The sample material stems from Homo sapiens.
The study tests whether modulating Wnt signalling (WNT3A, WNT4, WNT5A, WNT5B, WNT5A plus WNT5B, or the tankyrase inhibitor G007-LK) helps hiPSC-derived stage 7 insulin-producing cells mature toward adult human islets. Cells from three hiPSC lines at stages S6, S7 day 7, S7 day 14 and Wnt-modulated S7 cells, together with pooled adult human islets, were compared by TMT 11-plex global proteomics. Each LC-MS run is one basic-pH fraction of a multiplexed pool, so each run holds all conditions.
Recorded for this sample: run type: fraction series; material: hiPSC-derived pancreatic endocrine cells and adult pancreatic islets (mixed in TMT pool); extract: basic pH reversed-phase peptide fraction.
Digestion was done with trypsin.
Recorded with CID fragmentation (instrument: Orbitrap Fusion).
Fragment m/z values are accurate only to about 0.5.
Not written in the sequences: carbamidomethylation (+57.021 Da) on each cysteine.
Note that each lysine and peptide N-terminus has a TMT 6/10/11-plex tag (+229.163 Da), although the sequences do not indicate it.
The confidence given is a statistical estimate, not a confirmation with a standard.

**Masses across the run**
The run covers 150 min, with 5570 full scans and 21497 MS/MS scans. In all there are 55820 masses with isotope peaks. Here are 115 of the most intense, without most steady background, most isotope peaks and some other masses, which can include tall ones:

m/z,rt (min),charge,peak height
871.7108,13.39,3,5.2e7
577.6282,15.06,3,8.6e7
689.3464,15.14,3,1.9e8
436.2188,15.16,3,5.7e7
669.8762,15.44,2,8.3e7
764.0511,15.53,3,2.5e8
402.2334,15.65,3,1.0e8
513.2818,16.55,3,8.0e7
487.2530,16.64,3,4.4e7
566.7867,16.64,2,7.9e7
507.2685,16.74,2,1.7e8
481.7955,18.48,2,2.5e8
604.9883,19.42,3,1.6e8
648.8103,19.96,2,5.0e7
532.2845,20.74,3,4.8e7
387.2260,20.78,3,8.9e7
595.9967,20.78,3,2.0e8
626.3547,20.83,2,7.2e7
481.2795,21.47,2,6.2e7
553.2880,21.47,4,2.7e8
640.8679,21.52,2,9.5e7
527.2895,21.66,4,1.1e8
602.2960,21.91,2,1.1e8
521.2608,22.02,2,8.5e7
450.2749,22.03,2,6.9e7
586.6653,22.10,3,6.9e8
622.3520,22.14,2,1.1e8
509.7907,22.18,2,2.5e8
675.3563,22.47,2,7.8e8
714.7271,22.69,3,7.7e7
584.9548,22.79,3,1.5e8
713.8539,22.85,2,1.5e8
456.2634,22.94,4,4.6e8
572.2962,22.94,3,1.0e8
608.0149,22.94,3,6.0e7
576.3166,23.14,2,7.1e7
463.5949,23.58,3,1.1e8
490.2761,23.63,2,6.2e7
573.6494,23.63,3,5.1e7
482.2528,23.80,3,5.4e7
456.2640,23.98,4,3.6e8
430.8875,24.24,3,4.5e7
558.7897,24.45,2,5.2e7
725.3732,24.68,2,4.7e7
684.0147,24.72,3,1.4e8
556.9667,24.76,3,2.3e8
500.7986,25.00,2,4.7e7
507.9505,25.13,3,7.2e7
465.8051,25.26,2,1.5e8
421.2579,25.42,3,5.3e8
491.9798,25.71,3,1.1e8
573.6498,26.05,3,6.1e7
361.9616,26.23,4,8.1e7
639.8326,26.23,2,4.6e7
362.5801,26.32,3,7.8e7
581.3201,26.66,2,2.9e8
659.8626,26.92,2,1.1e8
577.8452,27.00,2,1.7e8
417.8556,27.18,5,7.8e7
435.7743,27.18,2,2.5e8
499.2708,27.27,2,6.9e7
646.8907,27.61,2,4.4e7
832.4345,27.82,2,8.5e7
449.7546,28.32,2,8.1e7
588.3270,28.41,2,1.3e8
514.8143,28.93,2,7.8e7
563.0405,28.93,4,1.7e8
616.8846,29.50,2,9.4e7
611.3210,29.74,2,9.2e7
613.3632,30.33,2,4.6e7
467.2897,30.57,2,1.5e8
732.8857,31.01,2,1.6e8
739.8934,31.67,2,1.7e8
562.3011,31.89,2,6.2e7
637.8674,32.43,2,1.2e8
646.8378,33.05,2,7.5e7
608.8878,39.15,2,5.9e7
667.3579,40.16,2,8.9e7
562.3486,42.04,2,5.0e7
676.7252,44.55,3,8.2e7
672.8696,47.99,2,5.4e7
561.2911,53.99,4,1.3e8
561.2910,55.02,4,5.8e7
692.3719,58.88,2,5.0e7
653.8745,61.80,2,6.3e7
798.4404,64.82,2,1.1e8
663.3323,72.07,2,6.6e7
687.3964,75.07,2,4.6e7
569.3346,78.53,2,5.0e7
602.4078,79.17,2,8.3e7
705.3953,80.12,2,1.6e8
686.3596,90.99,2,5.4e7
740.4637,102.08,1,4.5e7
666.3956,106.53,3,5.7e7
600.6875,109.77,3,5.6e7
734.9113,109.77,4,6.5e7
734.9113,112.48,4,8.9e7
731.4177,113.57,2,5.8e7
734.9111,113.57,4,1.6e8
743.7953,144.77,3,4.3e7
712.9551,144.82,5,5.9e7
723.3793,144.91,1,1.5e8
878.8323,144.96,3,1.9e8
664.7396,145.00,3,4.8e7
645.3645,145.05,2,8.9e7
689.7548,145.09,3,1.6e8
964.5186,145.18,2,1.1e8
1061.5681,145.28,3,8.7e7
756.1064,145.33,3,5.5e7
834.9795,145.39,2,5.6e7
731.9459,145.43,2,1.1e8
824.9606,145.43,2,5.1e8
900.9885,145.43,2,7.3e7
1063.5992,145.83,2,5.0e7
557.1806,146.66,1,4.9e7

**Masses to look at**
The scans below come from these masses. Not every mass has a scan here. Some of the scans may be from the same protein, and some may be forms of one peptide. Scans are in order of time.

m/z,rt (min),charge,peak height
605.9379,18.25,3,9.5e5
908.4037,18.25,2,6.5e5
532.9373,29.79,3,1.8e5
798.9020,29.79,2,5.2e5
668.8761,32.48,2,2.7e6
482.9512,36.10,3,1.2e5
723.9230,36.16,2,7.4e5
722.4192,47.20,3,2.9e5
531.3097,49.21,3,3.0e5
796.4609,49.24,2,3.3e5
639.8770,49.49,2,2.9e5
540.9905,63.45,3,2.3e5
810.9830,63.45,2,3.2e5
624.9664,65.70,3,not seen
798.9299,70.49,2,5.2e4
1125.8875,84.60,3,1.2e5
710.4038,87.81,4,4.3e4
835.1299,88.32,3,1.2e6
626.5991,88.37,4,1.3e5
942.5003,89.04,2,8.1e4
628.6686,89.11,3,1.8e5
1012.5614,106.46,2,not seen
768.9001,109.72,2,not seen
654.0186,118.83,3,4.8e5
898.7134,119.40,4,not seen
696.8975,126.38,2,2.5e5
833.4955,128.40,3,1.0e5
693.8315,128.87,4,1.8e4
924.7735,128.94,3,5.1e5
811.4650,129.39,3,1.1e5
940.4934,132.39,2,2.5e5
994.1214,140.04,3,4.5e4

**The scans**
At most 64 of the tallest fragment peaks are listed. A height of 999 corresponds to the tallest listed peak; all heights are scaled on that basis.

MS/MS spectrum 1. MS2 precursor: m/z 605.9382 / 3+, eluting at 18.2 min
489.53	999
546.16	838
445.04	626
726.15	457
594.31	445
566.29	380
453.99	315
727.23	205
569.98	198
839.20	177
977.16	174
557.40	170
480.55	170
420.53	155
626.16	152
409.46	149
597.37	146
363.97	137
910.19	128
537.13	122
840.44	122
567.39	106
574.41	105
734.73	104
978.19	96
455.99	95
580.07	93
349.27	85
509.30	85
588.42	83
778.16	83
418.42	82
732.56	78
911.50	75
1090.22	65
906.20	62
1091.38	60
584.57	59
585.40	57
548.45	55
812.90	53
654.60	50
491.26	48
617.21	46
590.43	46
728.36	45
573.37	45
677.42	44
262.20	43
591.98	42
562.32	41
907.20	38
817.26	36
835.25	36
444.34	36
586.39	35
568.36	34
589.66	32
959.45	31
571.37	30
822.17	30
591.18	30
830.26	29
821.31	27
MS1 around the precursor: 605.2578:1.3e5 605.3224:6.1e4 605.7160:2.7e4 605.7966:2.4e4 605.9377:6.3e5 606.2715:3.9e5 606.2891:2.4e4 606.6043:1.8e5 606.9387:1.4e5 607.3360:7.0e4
Annotated peaks: 262.20 is y2+ | 349.27 is y3+ | 509.30 is y4+ | 566.29 is y5+ | 726.15 is y6+ | 839.20 is y7+ | 420.53 is y7++ | 910.19 is y8+ | 455.99 is y8++ | 569.98 is y11++ | 835.25 is b6+ | 906.20 is b7+ | 453.99 is b7++ | 977.16 is b8+ | 489.53 is b8++ | 546.16 is b9++ | 734.73 is b12++ | 778.16 is b13++ | 817.26 is b6-H2O+ | 567.39 is y5+ isotope | 727.23 is y6+ isotope | 907.20 is b7+ isotope | 978.19 is b8+ isotope
Candidate: SCAEGTAAICGCSSR (high, 99%)

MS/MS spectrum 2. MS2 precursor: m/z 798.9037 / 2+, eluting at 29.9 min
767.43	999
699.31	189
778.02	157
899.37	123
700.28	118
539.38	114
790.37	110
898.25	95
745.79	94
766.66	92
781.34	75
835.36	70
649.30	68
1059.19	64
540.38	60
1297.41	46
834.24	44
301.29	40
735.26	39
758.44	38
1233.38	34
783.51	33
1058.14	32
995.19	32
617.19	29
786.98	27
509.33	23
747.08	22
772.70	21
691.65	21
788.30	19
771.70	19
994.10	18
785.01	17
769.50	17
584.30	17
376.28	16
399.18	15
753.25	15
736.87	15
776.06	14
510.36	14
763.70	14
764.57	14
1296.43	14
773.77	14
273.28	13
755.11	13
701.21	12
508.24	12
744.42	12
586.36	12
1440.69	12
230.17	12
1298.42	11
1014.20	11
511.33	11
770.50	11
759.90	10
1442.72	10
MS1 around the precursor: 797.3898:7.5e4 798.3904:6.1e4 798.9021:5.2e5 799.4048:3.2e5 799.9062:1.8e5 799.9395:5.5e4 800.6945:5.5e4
Annotated peaks: 539.38 is y2+ | 898.25 is y5+ | 301.29 is b1+ | 699.31 is b5+ | 783.51 is y4-H2O+
Candidate: APGEDPM(+15.99)DYK (high, 99%)

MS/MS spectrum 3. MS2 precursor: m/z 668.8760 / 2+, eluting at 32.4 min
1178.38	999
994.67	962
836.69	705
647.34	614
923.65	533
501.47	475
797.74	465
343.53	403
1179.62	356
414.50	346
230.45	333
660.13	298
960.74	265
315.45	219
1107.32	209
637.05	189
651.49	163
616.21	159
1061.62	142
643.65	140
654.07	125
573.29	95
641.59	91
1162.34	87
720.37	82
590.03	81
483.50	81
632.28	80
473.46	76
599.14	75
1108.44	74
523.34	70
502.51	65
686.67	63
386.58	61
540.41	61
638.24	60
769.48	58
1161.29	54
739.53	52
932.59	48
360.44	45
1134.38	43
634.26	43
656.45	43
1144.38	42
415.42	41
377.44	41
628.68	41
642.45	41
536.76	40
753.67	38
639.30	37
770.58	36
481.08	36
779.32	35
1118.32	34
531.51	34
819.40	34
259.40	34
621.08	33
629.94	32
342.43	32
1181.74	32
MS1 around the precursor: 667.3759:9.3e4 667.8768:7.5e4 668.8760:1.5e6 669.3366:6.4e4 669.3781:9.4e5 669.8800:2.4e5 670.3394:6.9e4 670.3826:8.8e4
Annotated peaks: 377.44 is y3+ | 540.41 is y4+ | 739.53 is y6+ | 836.69 is y7+ | 923.65 is y8+ | 994.67 is y9+ | 343.53 is b1+ | 414.50 is b2+ | 501.47 is b3+ | 797.74 is b6+ | 960.74 is b7+ | 1061.62 is b8+ | 259.40 is y2-NH3+ | 360.44 is y3-NH3+ | 523.34 is y4-NH3+ | 483.50 is b3-H2O+ | 315.45 is a1+ | 386.58 is a2+ | 473.46 is a3+ | 641.59 is a5+ | 651.49 is b5-H2O+ or y5-NH3+ | 660.13 is precursor-H2O++ | 415.42 is b2+ isotope | 502.51 is b3+ isotope
Candidate: LASPAQYTTR (high, 99%)

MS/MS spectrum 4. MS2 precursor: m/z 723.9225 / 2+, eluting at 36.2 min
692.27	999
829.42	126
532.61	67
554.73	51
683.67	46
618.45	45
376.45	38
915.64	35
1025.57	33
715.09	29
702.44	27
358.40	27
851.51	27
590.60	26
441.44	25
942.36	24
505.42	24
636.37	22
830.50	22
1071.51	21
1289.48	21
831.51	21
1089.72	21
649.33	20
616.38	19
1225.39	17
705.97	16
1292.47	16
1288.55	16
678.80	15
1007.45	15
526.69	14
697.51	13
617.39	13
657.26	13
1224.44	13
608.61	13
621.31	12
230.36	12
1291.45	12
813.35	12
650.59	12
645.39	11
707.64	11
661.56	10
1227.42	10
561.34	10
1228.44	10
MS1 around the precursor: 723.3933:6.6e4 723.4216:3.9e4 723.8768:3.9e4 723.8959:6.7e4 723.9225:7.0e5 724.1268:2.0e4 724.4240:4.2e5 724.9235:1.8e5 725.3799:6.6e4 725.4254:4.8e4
Annotated peaks: 376.45 is y1+ | 532.61 is y3+ | 829.42 is y6+ | 1089.72 is y8+ | 505.42 is b2+ | 618.45 is b3+ | 915.64 is b6+ | 590.60 is a3+ | 715.09 is precursor-H2O++ | 830.50 is y6+ isotope
Candidate: QM(+15.99)LPAEGVK (high, 99%)

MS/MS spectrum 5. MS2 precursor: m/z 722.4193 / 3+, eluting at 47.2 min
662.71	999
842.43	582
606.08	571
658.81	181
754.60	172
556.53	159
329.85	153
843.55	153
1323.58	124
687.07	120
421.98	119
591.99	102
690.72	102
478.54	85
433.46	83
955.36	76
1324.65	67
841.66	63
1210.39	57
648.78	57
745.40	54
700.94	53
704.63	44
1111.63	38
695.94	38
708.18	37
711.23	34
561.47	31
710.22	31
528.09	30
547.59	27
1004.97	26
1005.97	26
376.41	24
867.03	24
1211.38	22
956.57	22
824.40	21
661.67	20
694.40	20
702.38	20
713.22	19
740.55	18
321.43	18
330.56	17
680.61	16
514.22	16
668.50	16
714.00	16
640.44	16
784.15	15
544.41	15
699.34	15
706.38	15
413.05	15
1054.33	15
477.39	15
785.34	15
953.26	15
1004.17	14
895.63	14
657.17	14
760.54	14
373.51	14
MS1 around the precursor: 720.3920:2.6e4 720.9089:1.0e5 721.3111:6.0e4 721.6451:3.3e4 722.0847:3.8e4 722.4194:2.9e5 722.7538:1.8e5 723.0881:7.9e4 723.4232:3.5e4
Annotated peaks: 376.41 is y1+ | 433.46 is y2+ | 561.47 is y3+ | 329.85 is y4++ | 745.40 is y5+ | 842.43 is y6+ | 421.98 is y6++ | 955.36 is y7+ | 478.54 is y7++ | 690.72 is y12++ | 606.08 is b11++ | 1323.58 is b12+ | 662.71 is b12++ | 754.60 is b14++ | 867.03 is b16++ | 824.40 is y6-H2O+ | 556.53 is y9++ or b10++ | 843.55 is y6+ isotope | 1324.65 is b12+ isotope
Candidate: RGAPSSPATGVLPSPQGK (high, 99%)

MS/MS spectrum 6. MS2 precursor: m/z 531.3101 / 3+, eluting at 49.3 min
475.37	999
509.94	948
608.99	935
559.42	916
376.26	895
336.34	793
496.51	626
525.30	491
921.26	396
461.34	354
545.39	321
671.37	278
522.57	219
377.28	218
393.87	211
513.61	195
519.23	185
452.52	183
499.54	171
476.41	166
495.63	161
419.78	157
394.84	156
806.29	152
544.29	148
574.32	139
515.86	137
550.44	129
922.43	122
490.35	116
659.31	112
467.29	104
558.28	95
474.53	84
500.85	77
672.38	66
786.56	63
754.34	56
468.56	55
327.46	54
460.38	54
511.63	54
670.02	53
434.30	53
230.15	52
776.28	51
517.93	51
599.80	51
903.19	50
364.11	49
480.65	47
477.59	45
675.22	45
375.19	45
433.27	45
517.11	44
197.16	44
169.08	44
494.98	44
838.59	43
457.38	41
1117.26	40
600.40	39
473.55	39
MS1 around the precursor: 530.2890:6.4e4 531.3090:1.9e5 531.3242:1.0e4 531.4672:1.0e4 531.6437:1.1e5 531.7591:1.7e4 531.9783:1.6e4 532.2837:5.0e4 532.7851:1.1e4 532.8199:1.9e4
Annotated peaks: 376.26 is y1+ | 475.37 is y2+ | 671.37 is y4+ | 336.34 is y4++ | 786.56 is y5+ | 393.87 is y5++ | 467.29 is y6++ | 517.93 is y7++ | 558.28 is b3+ | 659.31 is b4+ | 806.29 is b5+ | 921.26 is b6+ | 461.34 is b6++ | 509.94 is b7++ | 559.42 is b8++ | 608.99 is b9++ | 500.85 is b7-H2O++ | 550.44 is b8-H2O++ | 599.80 is b9-H2O++ | 574.32 is y3+ or y8++ | 525.30 is precursor-H2O+++ | 377.28 is y1+ isotope | 476.41 is y2+ isotope | 672.38 is y4+ isotope | 922.43 is b6+ isotope
Candidate: QSLTM(+15.99)DPVVK (high, 99%)

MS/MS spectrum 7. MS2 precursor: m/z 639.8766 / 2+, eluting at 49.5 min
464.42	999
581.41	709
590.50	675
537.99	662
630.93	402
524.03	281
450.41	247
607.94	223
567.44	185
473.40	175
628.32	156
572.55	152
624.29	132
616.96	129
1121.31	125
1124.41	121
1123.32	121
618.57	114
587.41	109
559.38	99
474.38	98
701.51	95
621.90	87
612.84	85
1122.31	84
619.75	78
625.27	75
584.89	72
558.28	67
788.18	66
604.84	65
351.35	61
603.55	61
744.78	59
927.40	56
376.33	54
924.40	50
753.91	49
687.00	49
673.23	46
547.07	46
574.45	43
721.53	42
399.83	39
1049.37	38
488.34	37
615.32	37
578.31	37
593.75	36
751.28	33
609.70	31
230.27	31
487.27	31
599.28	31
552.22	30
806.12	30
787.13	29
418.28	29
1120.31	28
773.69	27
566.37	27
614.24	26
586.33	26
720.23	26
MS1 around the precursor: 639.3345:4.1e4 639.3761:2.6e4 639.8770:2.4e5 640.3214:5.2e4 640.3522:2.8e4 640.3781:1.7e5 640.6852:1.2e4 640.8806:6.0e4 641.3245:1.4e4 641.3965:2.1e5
Annotated peaks: nothing assigned
Candidate: none found

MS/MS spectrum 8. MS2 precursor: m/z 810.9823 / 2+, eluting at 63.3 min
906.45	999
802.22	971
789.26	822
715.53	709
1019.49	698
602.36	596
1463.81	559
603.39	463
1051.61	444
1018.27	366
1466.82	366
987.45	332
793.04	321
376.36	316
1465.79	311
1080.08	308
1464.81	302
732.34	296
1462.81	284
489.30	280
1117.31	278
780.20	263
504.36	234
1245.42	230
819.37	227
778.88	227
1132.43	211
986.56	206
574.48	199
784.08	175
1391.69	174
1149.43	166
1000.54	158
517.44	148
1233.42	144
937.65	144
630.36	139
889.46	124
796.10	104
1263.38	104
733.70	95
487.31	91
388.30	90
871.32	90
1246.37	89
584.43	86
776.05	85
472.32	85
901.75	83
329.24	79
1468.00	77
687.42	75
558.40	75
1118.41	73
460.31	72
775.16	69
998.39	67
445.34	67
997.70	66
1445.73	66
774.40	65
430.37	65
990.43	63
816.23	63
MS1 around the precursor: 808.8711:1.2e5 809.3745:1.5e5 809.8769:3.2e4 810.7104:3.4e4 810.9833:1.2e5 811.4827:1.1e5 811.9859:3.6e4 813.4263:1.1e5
Annotated peaks: 376.36 is y1+ | 504.36 is y2+ | 732.34 is y4+ | 819.37 is y5+ | 906.45 is y6+ | 1019.49 is y7+ | 1132.43 is y8+ | 1233.42 is y9+ | 388.30 is b2+ | 489.30 is b3+ | 602.36 is b4+ | 715.53 is b5+ | 889.46 is b7+ | 1018.27 is b8+ | 1117.31 is b9+ | 1245.42 is b10+ | 487.31 is y2-NH3+ | 584.43 is b4-H2O+ | 871.32 is b7-H2O+ | 1000.54 is b8-H2O+ | 687.42 is a5+ | 774.40 is a6+ | 990.43 is a8+ | 802.22 is precursor-H2O++ | 1118.41 is b9+ isotope | 1246.37 is b10+ isotope
Candidate: GTTLLSSEVQK (high, 99%)

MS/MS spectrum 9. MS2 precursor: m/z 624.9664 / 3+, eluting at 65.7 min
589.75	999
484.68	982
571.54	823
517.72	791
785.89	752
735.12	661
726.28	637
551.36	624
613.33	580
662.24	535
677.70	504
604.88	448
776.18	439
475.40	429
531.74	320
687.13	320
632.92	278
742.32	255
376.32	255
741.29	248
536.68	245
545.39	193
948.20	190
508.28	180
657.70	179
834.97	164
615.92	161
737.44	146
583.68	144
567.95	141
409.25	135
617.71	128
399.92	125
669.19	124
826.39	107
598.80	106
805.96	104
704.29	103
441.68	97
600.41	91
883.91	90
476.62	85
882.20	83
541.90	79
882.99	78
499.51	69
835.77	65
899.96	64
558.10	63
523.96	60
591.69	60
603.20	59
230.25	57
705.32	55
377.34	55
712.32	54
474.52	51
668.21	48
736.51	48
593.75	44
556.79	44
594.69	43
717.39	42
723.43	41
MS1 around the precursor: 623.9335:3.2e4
Annotated peaks: nothing assigned
Candidate: not identified

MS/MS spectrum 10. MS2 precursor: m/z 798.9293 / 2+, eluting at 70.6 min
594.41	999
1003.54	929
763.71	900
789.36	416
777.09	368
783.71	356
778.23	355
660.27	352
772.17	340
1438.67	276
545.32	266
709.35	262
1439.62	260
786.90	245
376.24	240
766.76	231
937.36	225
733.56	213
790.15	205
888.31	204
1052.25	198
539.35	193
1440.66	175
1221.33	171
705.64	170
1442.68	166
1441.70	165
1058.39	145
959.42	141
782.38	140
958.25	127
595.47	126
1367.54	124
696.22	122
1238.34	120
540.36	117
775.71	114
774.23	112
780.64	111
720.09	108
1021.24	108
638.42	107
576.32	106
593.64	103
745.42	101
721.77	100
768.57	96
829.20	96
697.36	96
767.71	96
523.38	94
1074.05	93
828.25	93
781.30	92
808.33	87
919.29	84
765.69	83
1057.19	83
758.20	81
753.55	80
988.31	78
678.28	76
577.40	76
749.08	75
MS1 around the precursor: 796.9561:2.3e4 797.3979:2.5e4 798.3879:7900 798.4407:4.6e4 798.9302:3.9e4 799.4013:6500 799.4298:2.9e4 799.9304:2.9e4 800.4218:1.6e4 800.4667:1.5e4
Annotated peaks: 376.24 is y1+ | 523.38 is y2+ | 594.41 is y3+ | 709.35 is y4+ | 808.33 is y5+ | 937.36 is y6+ | 1052.25 is y7+ | 545.32 is b3+ | 660.27 is b4+ | 789.36 is b5+ | 888.31 is b6+ | 1003.54 is b7+ | 576.32 is y3-H2O+ | 595.47 is y3+ isotope
Candidate: SLDDEVN(+0.98)AFK (high, 99%)

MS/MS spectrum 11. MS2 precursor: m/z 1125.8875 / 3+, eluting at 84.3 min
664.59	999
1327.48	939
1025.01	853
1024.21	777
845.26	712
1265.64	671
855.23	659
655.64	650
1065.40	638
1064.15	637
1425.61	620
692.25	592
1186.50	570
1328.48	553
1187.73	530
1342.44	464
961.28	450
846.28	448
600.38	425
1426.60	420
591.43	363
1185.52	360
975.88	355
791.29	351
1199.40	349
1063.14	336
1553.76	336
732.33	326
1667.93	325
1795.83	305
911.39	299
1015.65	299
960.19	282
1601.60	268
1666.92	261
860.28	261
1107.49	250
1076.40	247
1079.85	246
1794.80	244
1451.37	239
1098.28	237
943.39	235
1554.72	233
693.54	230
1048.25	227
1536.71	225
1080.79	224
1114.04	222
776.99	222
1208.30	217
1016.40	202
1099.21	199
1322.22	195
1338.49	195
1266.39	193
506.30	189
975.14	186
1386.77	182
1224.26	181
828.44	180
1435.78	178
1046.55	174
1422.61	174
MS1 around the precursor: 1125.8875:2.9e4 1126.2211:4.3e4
Annotated peaks: 732.33 is y6+ | 845.26 is y7+ | 960.19 is y8+ | 1338.49 is y11+ | 1425.61 is y12+ | 1553.76 is y13+ | 1794.80 is y15+ | 1024.21 is y18++ | 1342.44 is y24++ | 692.25 is b4+ | 860.28 is b6+ | 961.28 is b7+ | 1098.28 is b8+ | 1199.40 is b9+ | 600.38 is b9++ | 1327.48 is b10+ | 791.29 is b13++ | 855.23 is b14++ | 911.39 is b15++ | 1076.40 is b18++ | 1208.30 is b20++ | 1265.64 is b21++ | 1322.22 is b22++ | 943.39 is b7-H2O+ or y8-NH3+ | 975.88 is y17++ or b16++ | 1079.85 is y19-NH3++ or y19-H2O++ | 846.28 is y7+ isotope | 1099.21 is b8+ isotope | 1328.48 is b10+ isotope | 1426.60 is y12+ isotope | 1554.72 is y13+ isotope | 1795.83 is y15+ isotope
Candidate: FEGEPATHTQPGVQLQSNTYDLQESNVR isolated at M+1 (medium, 75%); or FEGEPATHTQPGVQLQ(+0.98)SNTYDLQESNVR (very low, 5%)

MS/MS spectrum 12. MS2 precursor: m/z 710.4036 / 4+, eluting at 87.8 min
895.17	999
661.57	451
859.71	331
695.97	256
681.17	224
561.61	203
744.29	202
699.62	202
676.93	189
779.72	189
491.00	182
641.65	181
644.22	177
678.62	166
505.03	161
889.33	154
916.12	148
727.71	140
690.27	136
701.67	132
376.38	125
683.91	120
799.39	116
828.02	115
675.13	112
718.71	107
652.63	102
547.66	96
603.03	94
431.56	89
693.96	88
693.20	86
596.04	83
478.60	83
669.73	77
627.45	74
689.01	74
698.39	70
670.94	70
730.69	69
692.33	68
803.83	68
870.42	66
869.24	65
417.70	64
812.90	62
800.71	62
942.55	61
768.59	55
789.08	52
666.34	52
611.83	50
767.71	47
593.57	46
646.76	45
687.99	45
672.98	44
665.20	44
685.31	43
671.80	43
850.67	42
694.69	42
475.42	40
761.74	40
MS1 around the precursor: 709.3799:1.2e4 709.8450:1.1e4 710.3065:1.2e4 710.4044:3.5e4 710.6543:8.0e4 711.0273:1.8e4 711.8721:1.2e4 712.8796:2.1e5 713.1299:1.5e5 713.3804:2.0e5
Annotated peaks: 376.38 is y1+ | 475.42 is y2+ | 478.60 is y6++ | 644.22 is y9++ | 744.29 is y11++ | 779.72 is y12++ | 859.71 is y13++ | 916.12 is y14++ | 701.67 is b2+ | 431.56 is b3++ | 505.03 is b4++ | 561.61 is b5++ | 641.65 is b6++ | 676.93 is b7++ | 727.71 is b8++ | 942.55 is b12++
Candidate: KNCFLCATVTTERPVQVK (high, 99%)

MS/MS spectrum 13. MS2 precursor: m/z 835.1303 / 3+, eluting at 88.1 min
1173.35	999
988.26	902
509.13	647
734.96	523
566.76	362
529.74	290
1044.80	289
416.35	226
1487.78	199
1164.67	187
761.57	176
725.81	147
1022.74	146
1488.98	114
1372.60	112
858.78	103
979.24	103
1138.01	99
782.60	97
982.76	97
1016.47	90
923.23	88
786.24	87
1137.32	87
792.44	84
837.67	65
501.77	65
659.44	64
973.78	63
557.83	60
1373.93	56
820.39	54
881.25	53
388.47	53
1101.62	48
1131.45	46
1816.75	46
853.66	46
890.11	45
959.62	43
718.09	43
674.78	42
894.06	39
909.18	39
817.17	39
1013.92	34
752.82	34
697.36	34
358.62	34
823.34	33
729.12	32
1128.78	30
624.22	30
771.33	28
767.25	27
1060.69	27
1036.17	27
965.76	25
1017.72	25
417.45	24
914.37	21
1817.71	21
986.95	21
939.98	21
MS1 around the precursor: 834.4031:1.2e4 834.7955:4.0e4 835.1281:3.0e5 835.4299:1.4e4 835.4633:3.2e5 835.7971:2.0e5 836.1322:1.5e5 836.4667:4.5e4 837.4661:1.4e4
Annotated peaks: 659.44 is y4+ | 1016.47 is y5+ | 509.13 is y5++ | 566.76 is y6++ | 624.22 is y7++ | 674.78 is y8++ | 718.09 is y9++ | 761.57 is y10++ | 890.11 is y12++ | 988.26 is y14++ | 1044.80 is y15++ | 416.35 is b1+ | 725.81 is b4+ | 853.66 is b5+ | 982.76 is b6+ | 1372.60 is b10+ | 1487.78 is b11+ | 923.23 is b12++ | 1101.62 is b13++ | 734.96 is b13+++ | 786.24 is b15+++ | 817.17 is y11-H2O++ | 979.24 is y14-H2O++ | 965.76 is b6-NH3+ | 388.47 is a1+ | 417.45 is b1+ isotope
Candidate: WLPVQESSTDDKKPGE (high, 99%)

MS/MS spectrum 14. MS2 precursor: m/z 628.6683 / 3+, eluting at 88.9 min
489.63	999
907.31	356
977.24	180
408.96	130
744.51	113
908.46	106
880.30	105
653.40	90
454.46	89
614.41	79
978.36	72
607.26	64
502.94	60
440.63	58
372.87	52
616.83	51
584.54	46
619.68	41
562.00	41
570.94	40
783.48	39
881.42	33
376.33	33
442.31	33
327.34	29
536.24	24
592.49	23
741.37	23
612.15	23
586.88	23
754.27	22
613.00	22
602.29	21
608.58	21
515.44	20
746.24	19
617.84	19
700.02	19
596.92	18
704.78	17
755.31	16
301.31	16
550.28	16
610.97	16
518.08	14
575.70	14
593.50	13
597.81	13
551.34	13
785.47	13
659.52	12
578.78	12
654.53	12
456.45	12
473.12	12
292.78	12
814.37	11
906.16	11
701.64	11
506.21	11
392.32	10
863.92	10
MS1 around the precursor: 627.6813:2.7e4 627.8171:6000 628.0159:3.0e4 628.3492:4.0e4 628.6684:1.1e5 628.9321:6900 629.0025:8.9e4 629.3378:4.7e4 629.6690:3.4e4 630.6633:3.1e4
Annotated peaks: 442.31 is y4+ | 783.48 is y7+ | 880.30 is y8+ | 977.24 is y9+ | 489.63 is y9++ | 570.94 is y10++ | 584.54 is b3+ | 744.51 is b4+ | 907.31 is b5+ | 454.46 is b5++ | 881.42 is y8+ isotope | 908.46 is b5+ isotope | 978.36 is y9+ isotope
Candidate: LLQCYPPPEDPAVR (high, 99%)

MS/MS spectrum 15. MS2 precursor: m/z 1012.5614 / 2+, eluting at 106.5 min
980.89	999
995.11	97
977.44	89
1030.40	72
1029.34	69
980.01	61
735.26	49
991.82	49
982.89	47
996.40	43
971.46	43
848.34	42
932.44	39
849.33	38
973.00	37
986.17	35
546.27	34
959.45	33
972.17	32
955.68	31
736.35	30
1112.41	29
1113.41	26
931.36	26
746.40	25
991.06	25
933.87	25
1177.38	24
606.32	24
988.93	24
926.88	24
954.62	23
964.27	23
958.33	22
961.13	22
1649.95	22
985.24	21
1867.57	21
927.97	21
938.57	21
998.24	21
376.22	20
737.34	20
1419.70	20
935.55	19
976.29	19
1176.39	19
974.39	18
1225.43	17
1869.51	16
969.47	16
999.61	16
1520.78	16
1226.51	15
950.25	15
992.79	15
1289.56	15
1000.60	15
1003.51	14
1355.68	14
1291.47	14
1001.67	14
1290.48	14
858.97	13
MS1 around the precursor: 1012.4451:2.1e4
Annotated peaks: 376.22 is y1+ | 546.27 is y3+ | 746.40 is y5+ | 932.44 is y7+ | 606.32 is b3+ | 735.26 is b4+ | 848.34 is b5+ | 977.44 is b6-H2O+ | 736.35 is b4+ isotope
Candidate: NYVEIM(+15.99)PSVAEGIK (fairly high, 90%)

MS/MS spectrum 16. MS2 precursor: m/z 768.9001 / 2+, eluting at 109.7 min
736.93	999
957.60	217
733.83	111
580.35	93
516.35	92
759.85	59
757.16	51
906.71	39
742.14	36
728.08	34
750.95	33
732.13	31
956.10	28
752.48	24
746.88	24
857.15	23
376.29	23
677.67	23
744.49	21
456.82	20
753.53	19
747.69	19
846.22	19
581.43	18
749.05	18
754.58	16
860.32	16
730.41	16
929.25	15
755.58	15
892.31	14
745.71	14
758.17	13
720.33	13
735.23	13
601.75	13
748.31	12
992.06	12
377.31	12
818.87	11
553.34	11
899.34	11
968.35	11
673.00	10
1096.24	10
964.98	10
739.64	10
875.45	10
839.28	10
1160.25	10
Annotated peaks: 376.29 is y1+ | 580.35 is y3+ | 752.48 is y5+ | 957.60 is b7+ | 759.85 is precursor-H2O++
Candidate: FGFGFGN(+0.98)GM(+15.99)K (high, 98%)

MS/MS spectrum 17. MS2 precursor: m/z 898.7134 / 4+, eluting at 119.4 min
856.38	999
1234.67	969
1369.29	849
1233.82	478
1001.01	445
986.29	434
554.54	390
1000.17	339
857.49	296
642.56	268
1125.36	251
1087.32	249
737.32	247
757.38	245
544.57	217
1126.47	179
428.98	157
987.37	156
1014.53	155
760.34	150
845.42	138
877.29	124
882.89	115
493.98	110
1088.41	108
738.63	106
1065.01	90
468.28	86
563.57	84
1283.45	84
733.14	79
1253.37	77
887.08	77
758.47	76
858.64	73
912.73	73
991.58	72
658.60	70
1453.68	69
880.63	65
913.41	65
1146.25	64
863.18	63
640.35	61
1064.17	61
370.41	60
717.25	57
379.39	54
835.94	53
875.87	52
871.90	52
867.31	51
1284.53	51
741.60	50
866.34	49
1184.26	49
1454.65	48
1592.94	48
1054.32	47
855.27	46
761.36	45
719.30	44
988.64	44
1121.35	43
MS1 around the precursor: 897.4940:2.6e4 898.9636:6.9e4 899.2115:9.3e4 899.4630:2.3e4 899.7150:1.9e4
Annotated peaks: 760.34 is y7+ | 986.29 is y9+ | 493.98 is y9++ | 1087.32 is y10+ | 544.57 is y10++ | 1283.45 is y12+ | 642.56 is y12++ | 1000.17 is y19++ | 1065.01 is y20++ | 1233.82 is y23++ | 757.38 is b5+ | 856.38 is b6+ | 1054.32 is b8+ | 1125.36 is b9+ | 1592.94 is b13+ | 845.42 is b14++ | 640.35 is b4-H2O+ | 758.47 is b5+ isotope | 761.36 is y7+ isotope | 857.49 is b6+ isotope | 987.37 is y9+ isotope | 1088.41 is y10+ isotope | 1126.47 is b9+ isotope | 1284.53 is y12+ isotope
Candidate: TPETVVPTAPELQPSTSTDQPVTPEPTSQATR (fairly high, 90%)

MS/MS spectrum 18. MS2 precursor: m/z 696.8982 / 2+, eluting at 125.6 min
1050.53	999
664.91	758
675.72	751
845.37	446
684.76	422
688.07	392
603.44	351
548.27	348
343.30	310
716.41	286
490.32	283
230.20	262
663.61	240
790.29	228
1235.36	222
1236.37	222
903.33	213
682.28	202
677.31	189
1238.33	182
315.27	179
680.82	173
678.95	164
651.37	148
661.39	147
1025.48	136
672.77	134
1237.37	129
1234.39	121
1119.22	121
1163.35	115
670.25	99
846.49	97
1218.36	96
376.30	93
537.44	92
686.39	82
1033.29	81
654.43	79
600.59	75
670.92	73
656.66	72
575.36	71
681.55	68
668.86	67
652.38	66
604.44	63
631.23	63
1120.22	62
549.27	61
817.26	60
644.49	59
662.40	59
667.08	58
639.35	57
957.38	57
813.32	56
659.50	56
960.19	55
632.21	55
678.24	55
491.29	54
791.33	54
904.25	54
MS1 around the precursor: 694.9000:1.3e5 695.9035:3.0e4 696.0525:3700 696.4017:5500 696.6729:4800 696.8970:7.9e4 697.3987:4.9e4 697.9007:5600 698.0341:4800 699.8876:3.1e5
Annotated peaks: 548.27 is y4+ | 677.31 is y5+ | 790.29 is y6+ | 903.33 is y7+ | 1050.53 is y8+ | 343.30 is b1+ | 490.32 is b2+ | 603.44 is b3+ | 716.41 is b4+ | 315.27 is a1+ | 575.36 is a3+ | 688.07 is precursor-H2O++ | 491.29 is b2+ isotope | 549.27 is y4+ isotope | 604.44 is b3+ isotope | 678.24 is y5+ isotope | 791.33 is y6+ isotope | 904.25 is y7+ isotope
Candidate: IFLLECNVR (high, 99%)

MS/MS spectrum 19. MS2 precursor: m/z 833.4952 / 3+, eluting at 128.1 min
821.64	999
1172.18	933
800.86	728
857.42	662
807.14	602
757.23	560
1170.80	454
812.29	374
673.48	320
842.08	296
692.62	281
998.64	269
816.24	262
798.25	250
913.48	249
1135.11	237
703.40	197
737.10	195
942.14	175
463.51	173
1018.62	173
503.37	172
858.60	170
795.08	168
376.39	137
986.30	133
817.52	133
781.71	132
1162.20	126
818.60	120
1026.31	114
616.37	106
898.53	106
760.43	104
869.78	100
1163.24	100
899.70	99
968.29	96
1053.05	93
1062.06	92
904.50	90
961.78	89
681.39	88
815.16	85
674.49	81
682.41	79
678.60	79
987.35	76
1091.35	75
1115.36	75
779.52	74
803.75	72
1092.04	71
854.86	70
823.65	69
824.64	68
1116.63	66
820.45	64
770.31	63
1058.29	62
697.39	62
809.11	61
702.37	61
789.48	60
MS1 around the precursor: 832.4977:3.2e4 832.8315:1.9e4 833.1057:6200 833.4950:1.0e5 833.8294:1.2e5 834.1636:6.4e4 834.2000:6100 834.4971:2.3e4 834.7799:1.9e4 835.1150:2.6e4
Annotated peaks: 376.39 is y1+ | 463.51 is y2+ | 673.48 is y4+ | 760.43 is y5+ | 857.42 is y6+ | 737.10 is y9++ | 842.08 is y11++ | 898.53 is y12++ | 942.14 is y13++ | 998.64 is y14++ | 1092.04 is y16++ | 503.37 is b3+ | 616.37 is b4+ | 703.40 is b5+ | 692.62 is b9++ | 757.23 is b10++ | 821.64 is b11++ | 1018.62 is b15++ | 1062.06 is b16++ | 904.50 is b13-H2O++ | 913.48 is b7+ or b13++ | 674.49 is y4+ isotope | 858.60 is y6+ isotope
Candidate: SGEISLPIKEEPSPISK (high, 99%)

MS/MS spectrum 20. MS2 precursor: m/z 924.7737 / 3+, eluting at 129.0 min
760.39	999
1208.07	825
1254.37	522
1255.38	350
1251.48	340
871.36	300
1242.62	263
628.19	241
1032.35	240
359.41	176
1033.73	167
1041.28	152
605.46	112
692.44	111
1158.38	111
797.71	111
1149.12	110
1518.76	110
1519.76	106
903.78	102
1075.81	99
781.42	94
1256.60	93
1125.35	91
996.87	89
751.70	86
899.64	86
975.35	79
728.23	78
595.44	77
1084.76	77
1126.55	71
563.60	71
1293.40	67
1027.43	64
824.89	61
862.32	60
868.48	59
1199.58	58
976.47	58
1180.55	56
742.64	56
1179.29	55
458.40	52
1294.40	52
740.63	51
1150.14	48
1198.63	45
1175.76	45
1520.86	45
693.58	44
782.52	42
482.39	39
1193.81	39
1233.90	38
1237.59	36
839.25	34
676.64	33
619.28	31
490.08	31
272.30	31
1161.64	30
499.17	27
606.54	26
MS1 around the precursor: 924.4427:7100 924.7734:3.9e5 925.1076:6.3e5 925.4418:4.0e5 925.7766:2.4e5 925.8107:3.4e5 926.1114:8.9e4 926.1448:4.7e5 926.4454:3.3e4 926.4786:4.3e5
Annotated peaks: 272.30 is y2+ | 359.41 is y3+ | 458.40 is y4+ | 605.46 is y5+ | 692.44 is y6+ | 975.35 is y8+ | 1518.76 is y13+ | 996.87 is y17++ | 482.39 is b2+ | 595.44 is b3+ | 781.42 is b4+ | 868.48 is b5+ | 1125.35 is b7+ | 563.60 is b7++ | 1254.37 is b8+ | 628.19 is b8++ | 676.64 is b9++ | 740.63 is b10++ | 797.71 is b11++ | 871.36 is b12++ | 899.64 is b13++ | 1041.28 is b15++ | 1084.76 is b16++ | 1158.38 is b17++ | 1251.48 is b19++ | 1161.64 is y10-H2O+ | 1237.59 is b8-NH3+ | 1075.81 is b16-H2O++ | 1149.12 is b17-H2O++ | 1198.63 is b18-H2O++ | 1032.35 is y9+ or b15-H2O++ | 606.54 is y5+ isotope | 693.58 is y6+ isotope | 782.52 is b4+ isotope | 976.47 is y8+ isotope | 1255.38 is b8+ isotope | 1519.76 is y13+ isotope
Candidate: DHIWSQEEPQNM(+15.99)GPWSFVSPR (high, 99%)

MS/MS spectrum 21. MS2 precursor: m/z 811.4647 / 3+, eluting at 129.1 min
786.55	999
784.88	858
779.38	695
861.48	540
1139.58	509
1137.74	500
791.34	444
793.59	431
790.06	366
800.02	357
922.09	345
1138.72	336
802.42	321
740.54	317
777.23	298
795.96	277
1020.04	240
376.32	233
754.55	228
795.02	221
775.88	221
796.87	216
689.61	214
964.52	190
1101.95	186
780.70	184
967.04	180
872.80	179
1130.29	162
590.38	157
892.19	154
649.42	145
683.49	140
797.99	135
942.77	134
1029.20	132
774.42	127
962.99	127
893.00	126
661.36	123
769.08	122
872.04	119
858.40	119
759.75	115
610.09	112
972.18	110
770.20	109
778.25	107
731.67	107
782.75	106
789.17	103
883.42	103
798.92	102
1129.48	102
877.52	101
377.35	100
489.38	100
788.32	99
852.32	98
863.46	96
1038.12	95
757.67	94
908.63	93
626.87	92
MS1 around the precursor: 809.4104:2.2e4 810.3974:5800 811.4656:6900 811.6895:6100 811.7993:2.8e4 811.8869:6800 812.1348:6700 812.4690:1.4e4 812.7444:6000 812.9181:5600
Annotated peaks: 376.32 is y1+ | 489.38 is y2+ | 590.38 is y3+ | 689.61 is y4+ | 786.55 is y9++ | 649.42 is b4+ | 861.48 is b6+ | 610.09 is b7++ | 683.49 is b8++ | 740.54 is b9++ | 791.34 is b10++ | 872.80 is b11++ | 922.09 is b12++
Candidate: FQGSPDKFNTYVTLK (high, 99%)

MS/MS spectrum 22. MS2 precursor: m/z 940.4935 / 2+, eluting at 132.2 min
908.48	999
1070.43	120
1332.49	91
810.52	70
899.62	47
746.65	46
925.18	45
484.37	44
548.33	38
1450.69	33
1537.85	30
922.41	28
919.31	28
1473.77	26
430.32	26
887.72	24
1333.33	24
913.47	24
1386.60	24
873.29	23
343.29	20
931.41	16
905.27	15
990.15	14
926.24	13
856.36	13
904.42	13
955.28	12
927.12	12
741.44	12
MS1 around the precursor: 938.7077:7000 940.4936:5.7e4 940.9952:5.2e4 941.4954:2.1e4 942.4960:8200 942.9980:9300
Annotated peaks: 548.33 is y4+ | 810.52 is y6+ | 1450.69 is y12+ | 1537.85 is y13+ | 343.29 is b1+ | 430.32 is b2+ | 1070.43 is b8+ | 1332.49 is b10+ | 908.48 is y7-NH3+ | 1333.33 is b10+ isotope
Candidate: ISPQSNVDFDLM(+15.99)LR (fairly high, 90%)

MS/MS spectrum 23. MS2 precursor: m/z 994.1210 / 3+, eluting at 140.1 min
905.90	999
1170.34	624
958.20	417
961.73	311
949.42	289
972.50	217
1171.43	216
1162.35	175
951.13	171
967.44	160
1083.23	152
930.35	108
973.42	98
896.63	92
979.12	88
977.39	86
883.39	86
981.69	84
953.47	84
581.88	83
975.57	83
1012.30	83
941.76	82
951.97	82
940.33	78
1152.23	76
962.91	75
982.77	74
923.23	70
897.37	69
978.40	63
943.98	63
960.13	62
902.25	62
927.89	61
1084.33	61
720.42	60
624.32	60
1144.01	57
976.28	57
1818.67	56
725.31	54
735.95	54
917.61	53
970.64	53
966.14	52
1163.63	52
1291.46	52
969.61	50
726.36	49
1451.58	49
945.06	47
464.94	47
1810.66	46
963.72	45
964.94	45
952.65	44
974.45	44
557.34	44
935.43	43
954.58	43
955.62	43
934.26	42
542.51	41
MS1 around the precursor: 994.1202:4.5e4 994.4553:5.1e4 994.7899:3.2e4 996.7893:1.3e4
Annotated peaks: 725.31 is y7+ | 951.13 is y9+ | 1162.35 is y11+ | 581.88 is y11++ | 1291.46 is y12+ | 1451.58 is y13+ | 1810.66 is y16+ | 905.90 is y16++ | 557.34 is b3+ | 883.39 is b5+ | 1012.30 is b6+ | 1083.23 is b7+ | 1170.34 is b8+ | 1818.67 is b13+ | 958.20 is b14++ | 934.26 is y9-NH3+ | 896.63 is y16-H2O++ | 940.33 is y17-H2O++ | 949.42 is y17++ or b14-H2O++ | 951.97 is y9+ isotope | 1084.33 is b7+ isotope | 1171.43 is b8+ isotope
Candidate: DLVYYEASPN(+0.98)FCEPNPETGSFGTR (fairly high, 90%)

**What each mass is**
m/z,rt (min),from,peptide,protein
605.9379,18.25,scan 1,SCAEGTAAICGCSSR,WNT3A
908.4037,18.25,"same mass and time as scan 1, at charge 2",SCAEGTAAICGCSSR,WNT3A
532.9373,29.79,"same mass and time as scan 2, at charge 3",APGEDPM(+15.99)DYK,AKT2
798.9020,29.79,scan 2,APGEDPM(+15.99)DYK,AKT2
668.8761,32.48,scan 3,LASPAQYTTR,CTRL
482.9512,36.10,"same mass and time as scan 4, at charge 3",QM(+15.99)LPAEGVK,NBAS
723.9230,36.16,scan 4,QM(+15.99)LPAEGVK,NBAS
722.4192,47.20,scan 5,RGAPSSPATGVLPSPQGK,NUP188
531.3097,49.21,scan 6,QSLTM(+15.99)DPVVK,HSPA4
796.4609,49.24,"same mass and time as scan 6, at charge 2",QSLTM(+15.99)DPVVK,HSPA4
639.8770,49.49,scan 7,not assigned,-
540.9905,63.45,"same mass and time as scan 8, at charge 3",GTTLLSSEVQK,DYNC2H1
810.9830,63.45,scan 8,GTTLLSSEVQK,DYNC2H1
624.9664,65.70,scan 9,not assigned,-
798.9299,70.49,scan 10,SLDDEVN(+0.98)AFK,SEPTIN6
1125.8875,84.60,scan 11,FEGEPATHTQPGVQLQSNTYDLQESNVR isolated at M+1 (uncertain),"SEPTIN6, if the peptide is right"
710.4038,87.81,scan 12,KNCFLCATVTTERPVQVK,EXOC1
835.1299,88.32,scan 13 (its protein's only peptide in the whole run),WLPVQESSTDDKKPGE,SPCS1 (rests on one peptide)
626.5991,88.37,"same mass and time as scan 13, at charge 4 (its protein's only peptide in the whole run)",WLPVQESSTDDKKPGE,SPCS1 (rests on one peptide)
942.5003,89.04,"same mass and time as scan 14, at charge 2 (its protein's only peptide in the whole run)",LLQCYPPPEDPAVR,AP2A2 (or a close relative) (rests on one peptide)
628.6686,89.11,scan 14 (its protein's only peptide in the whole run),LLQCYPPPEDPAVR,AP2A2 (or a close relative) (rests on one peptide)
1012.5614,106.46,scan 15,NYVEIM(+15.99)PSVAEGIK,WNT3A
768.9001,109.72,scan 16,FGFGFGN(+0.98)GM(+15.99)K,AKAP8L
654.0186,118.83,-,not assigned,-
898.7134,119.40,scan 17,TPETVVPTAPELQPSTSTDQPVTPEPTSQATR,MDC1
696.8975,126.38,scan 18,IFLLECNVR,USP24
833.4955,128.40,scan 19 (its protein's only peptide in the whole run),SGEISLPIKEEPSPISK,MRTFB (rests on one peptide)
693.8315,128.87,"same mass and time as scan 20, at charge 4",DHIWSQEEPQNM(+15.99)GPWSFVSPR,DHTKD1
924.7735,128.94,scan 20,DHIWSQEEPQNM(+15.99)GPWSFVSPR,DHTKD1
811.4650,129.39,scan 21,FQGSPDKFNTYVTLK,UNC13B
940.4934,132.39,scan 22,ISPQSNVDFDLM(+15.99)LR,METTL26
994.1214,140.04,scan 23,DLVYYEASPN(+0.98)FCEPNPETGSFGTR,WNT3A

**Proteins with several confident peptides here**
- Scans 1, 15 and 23: 3 peptides of Protein Wnt-3a (WNT3A, P56704). These scans cover residues 58-71, 127-141 and 270-293 of its 352 residues.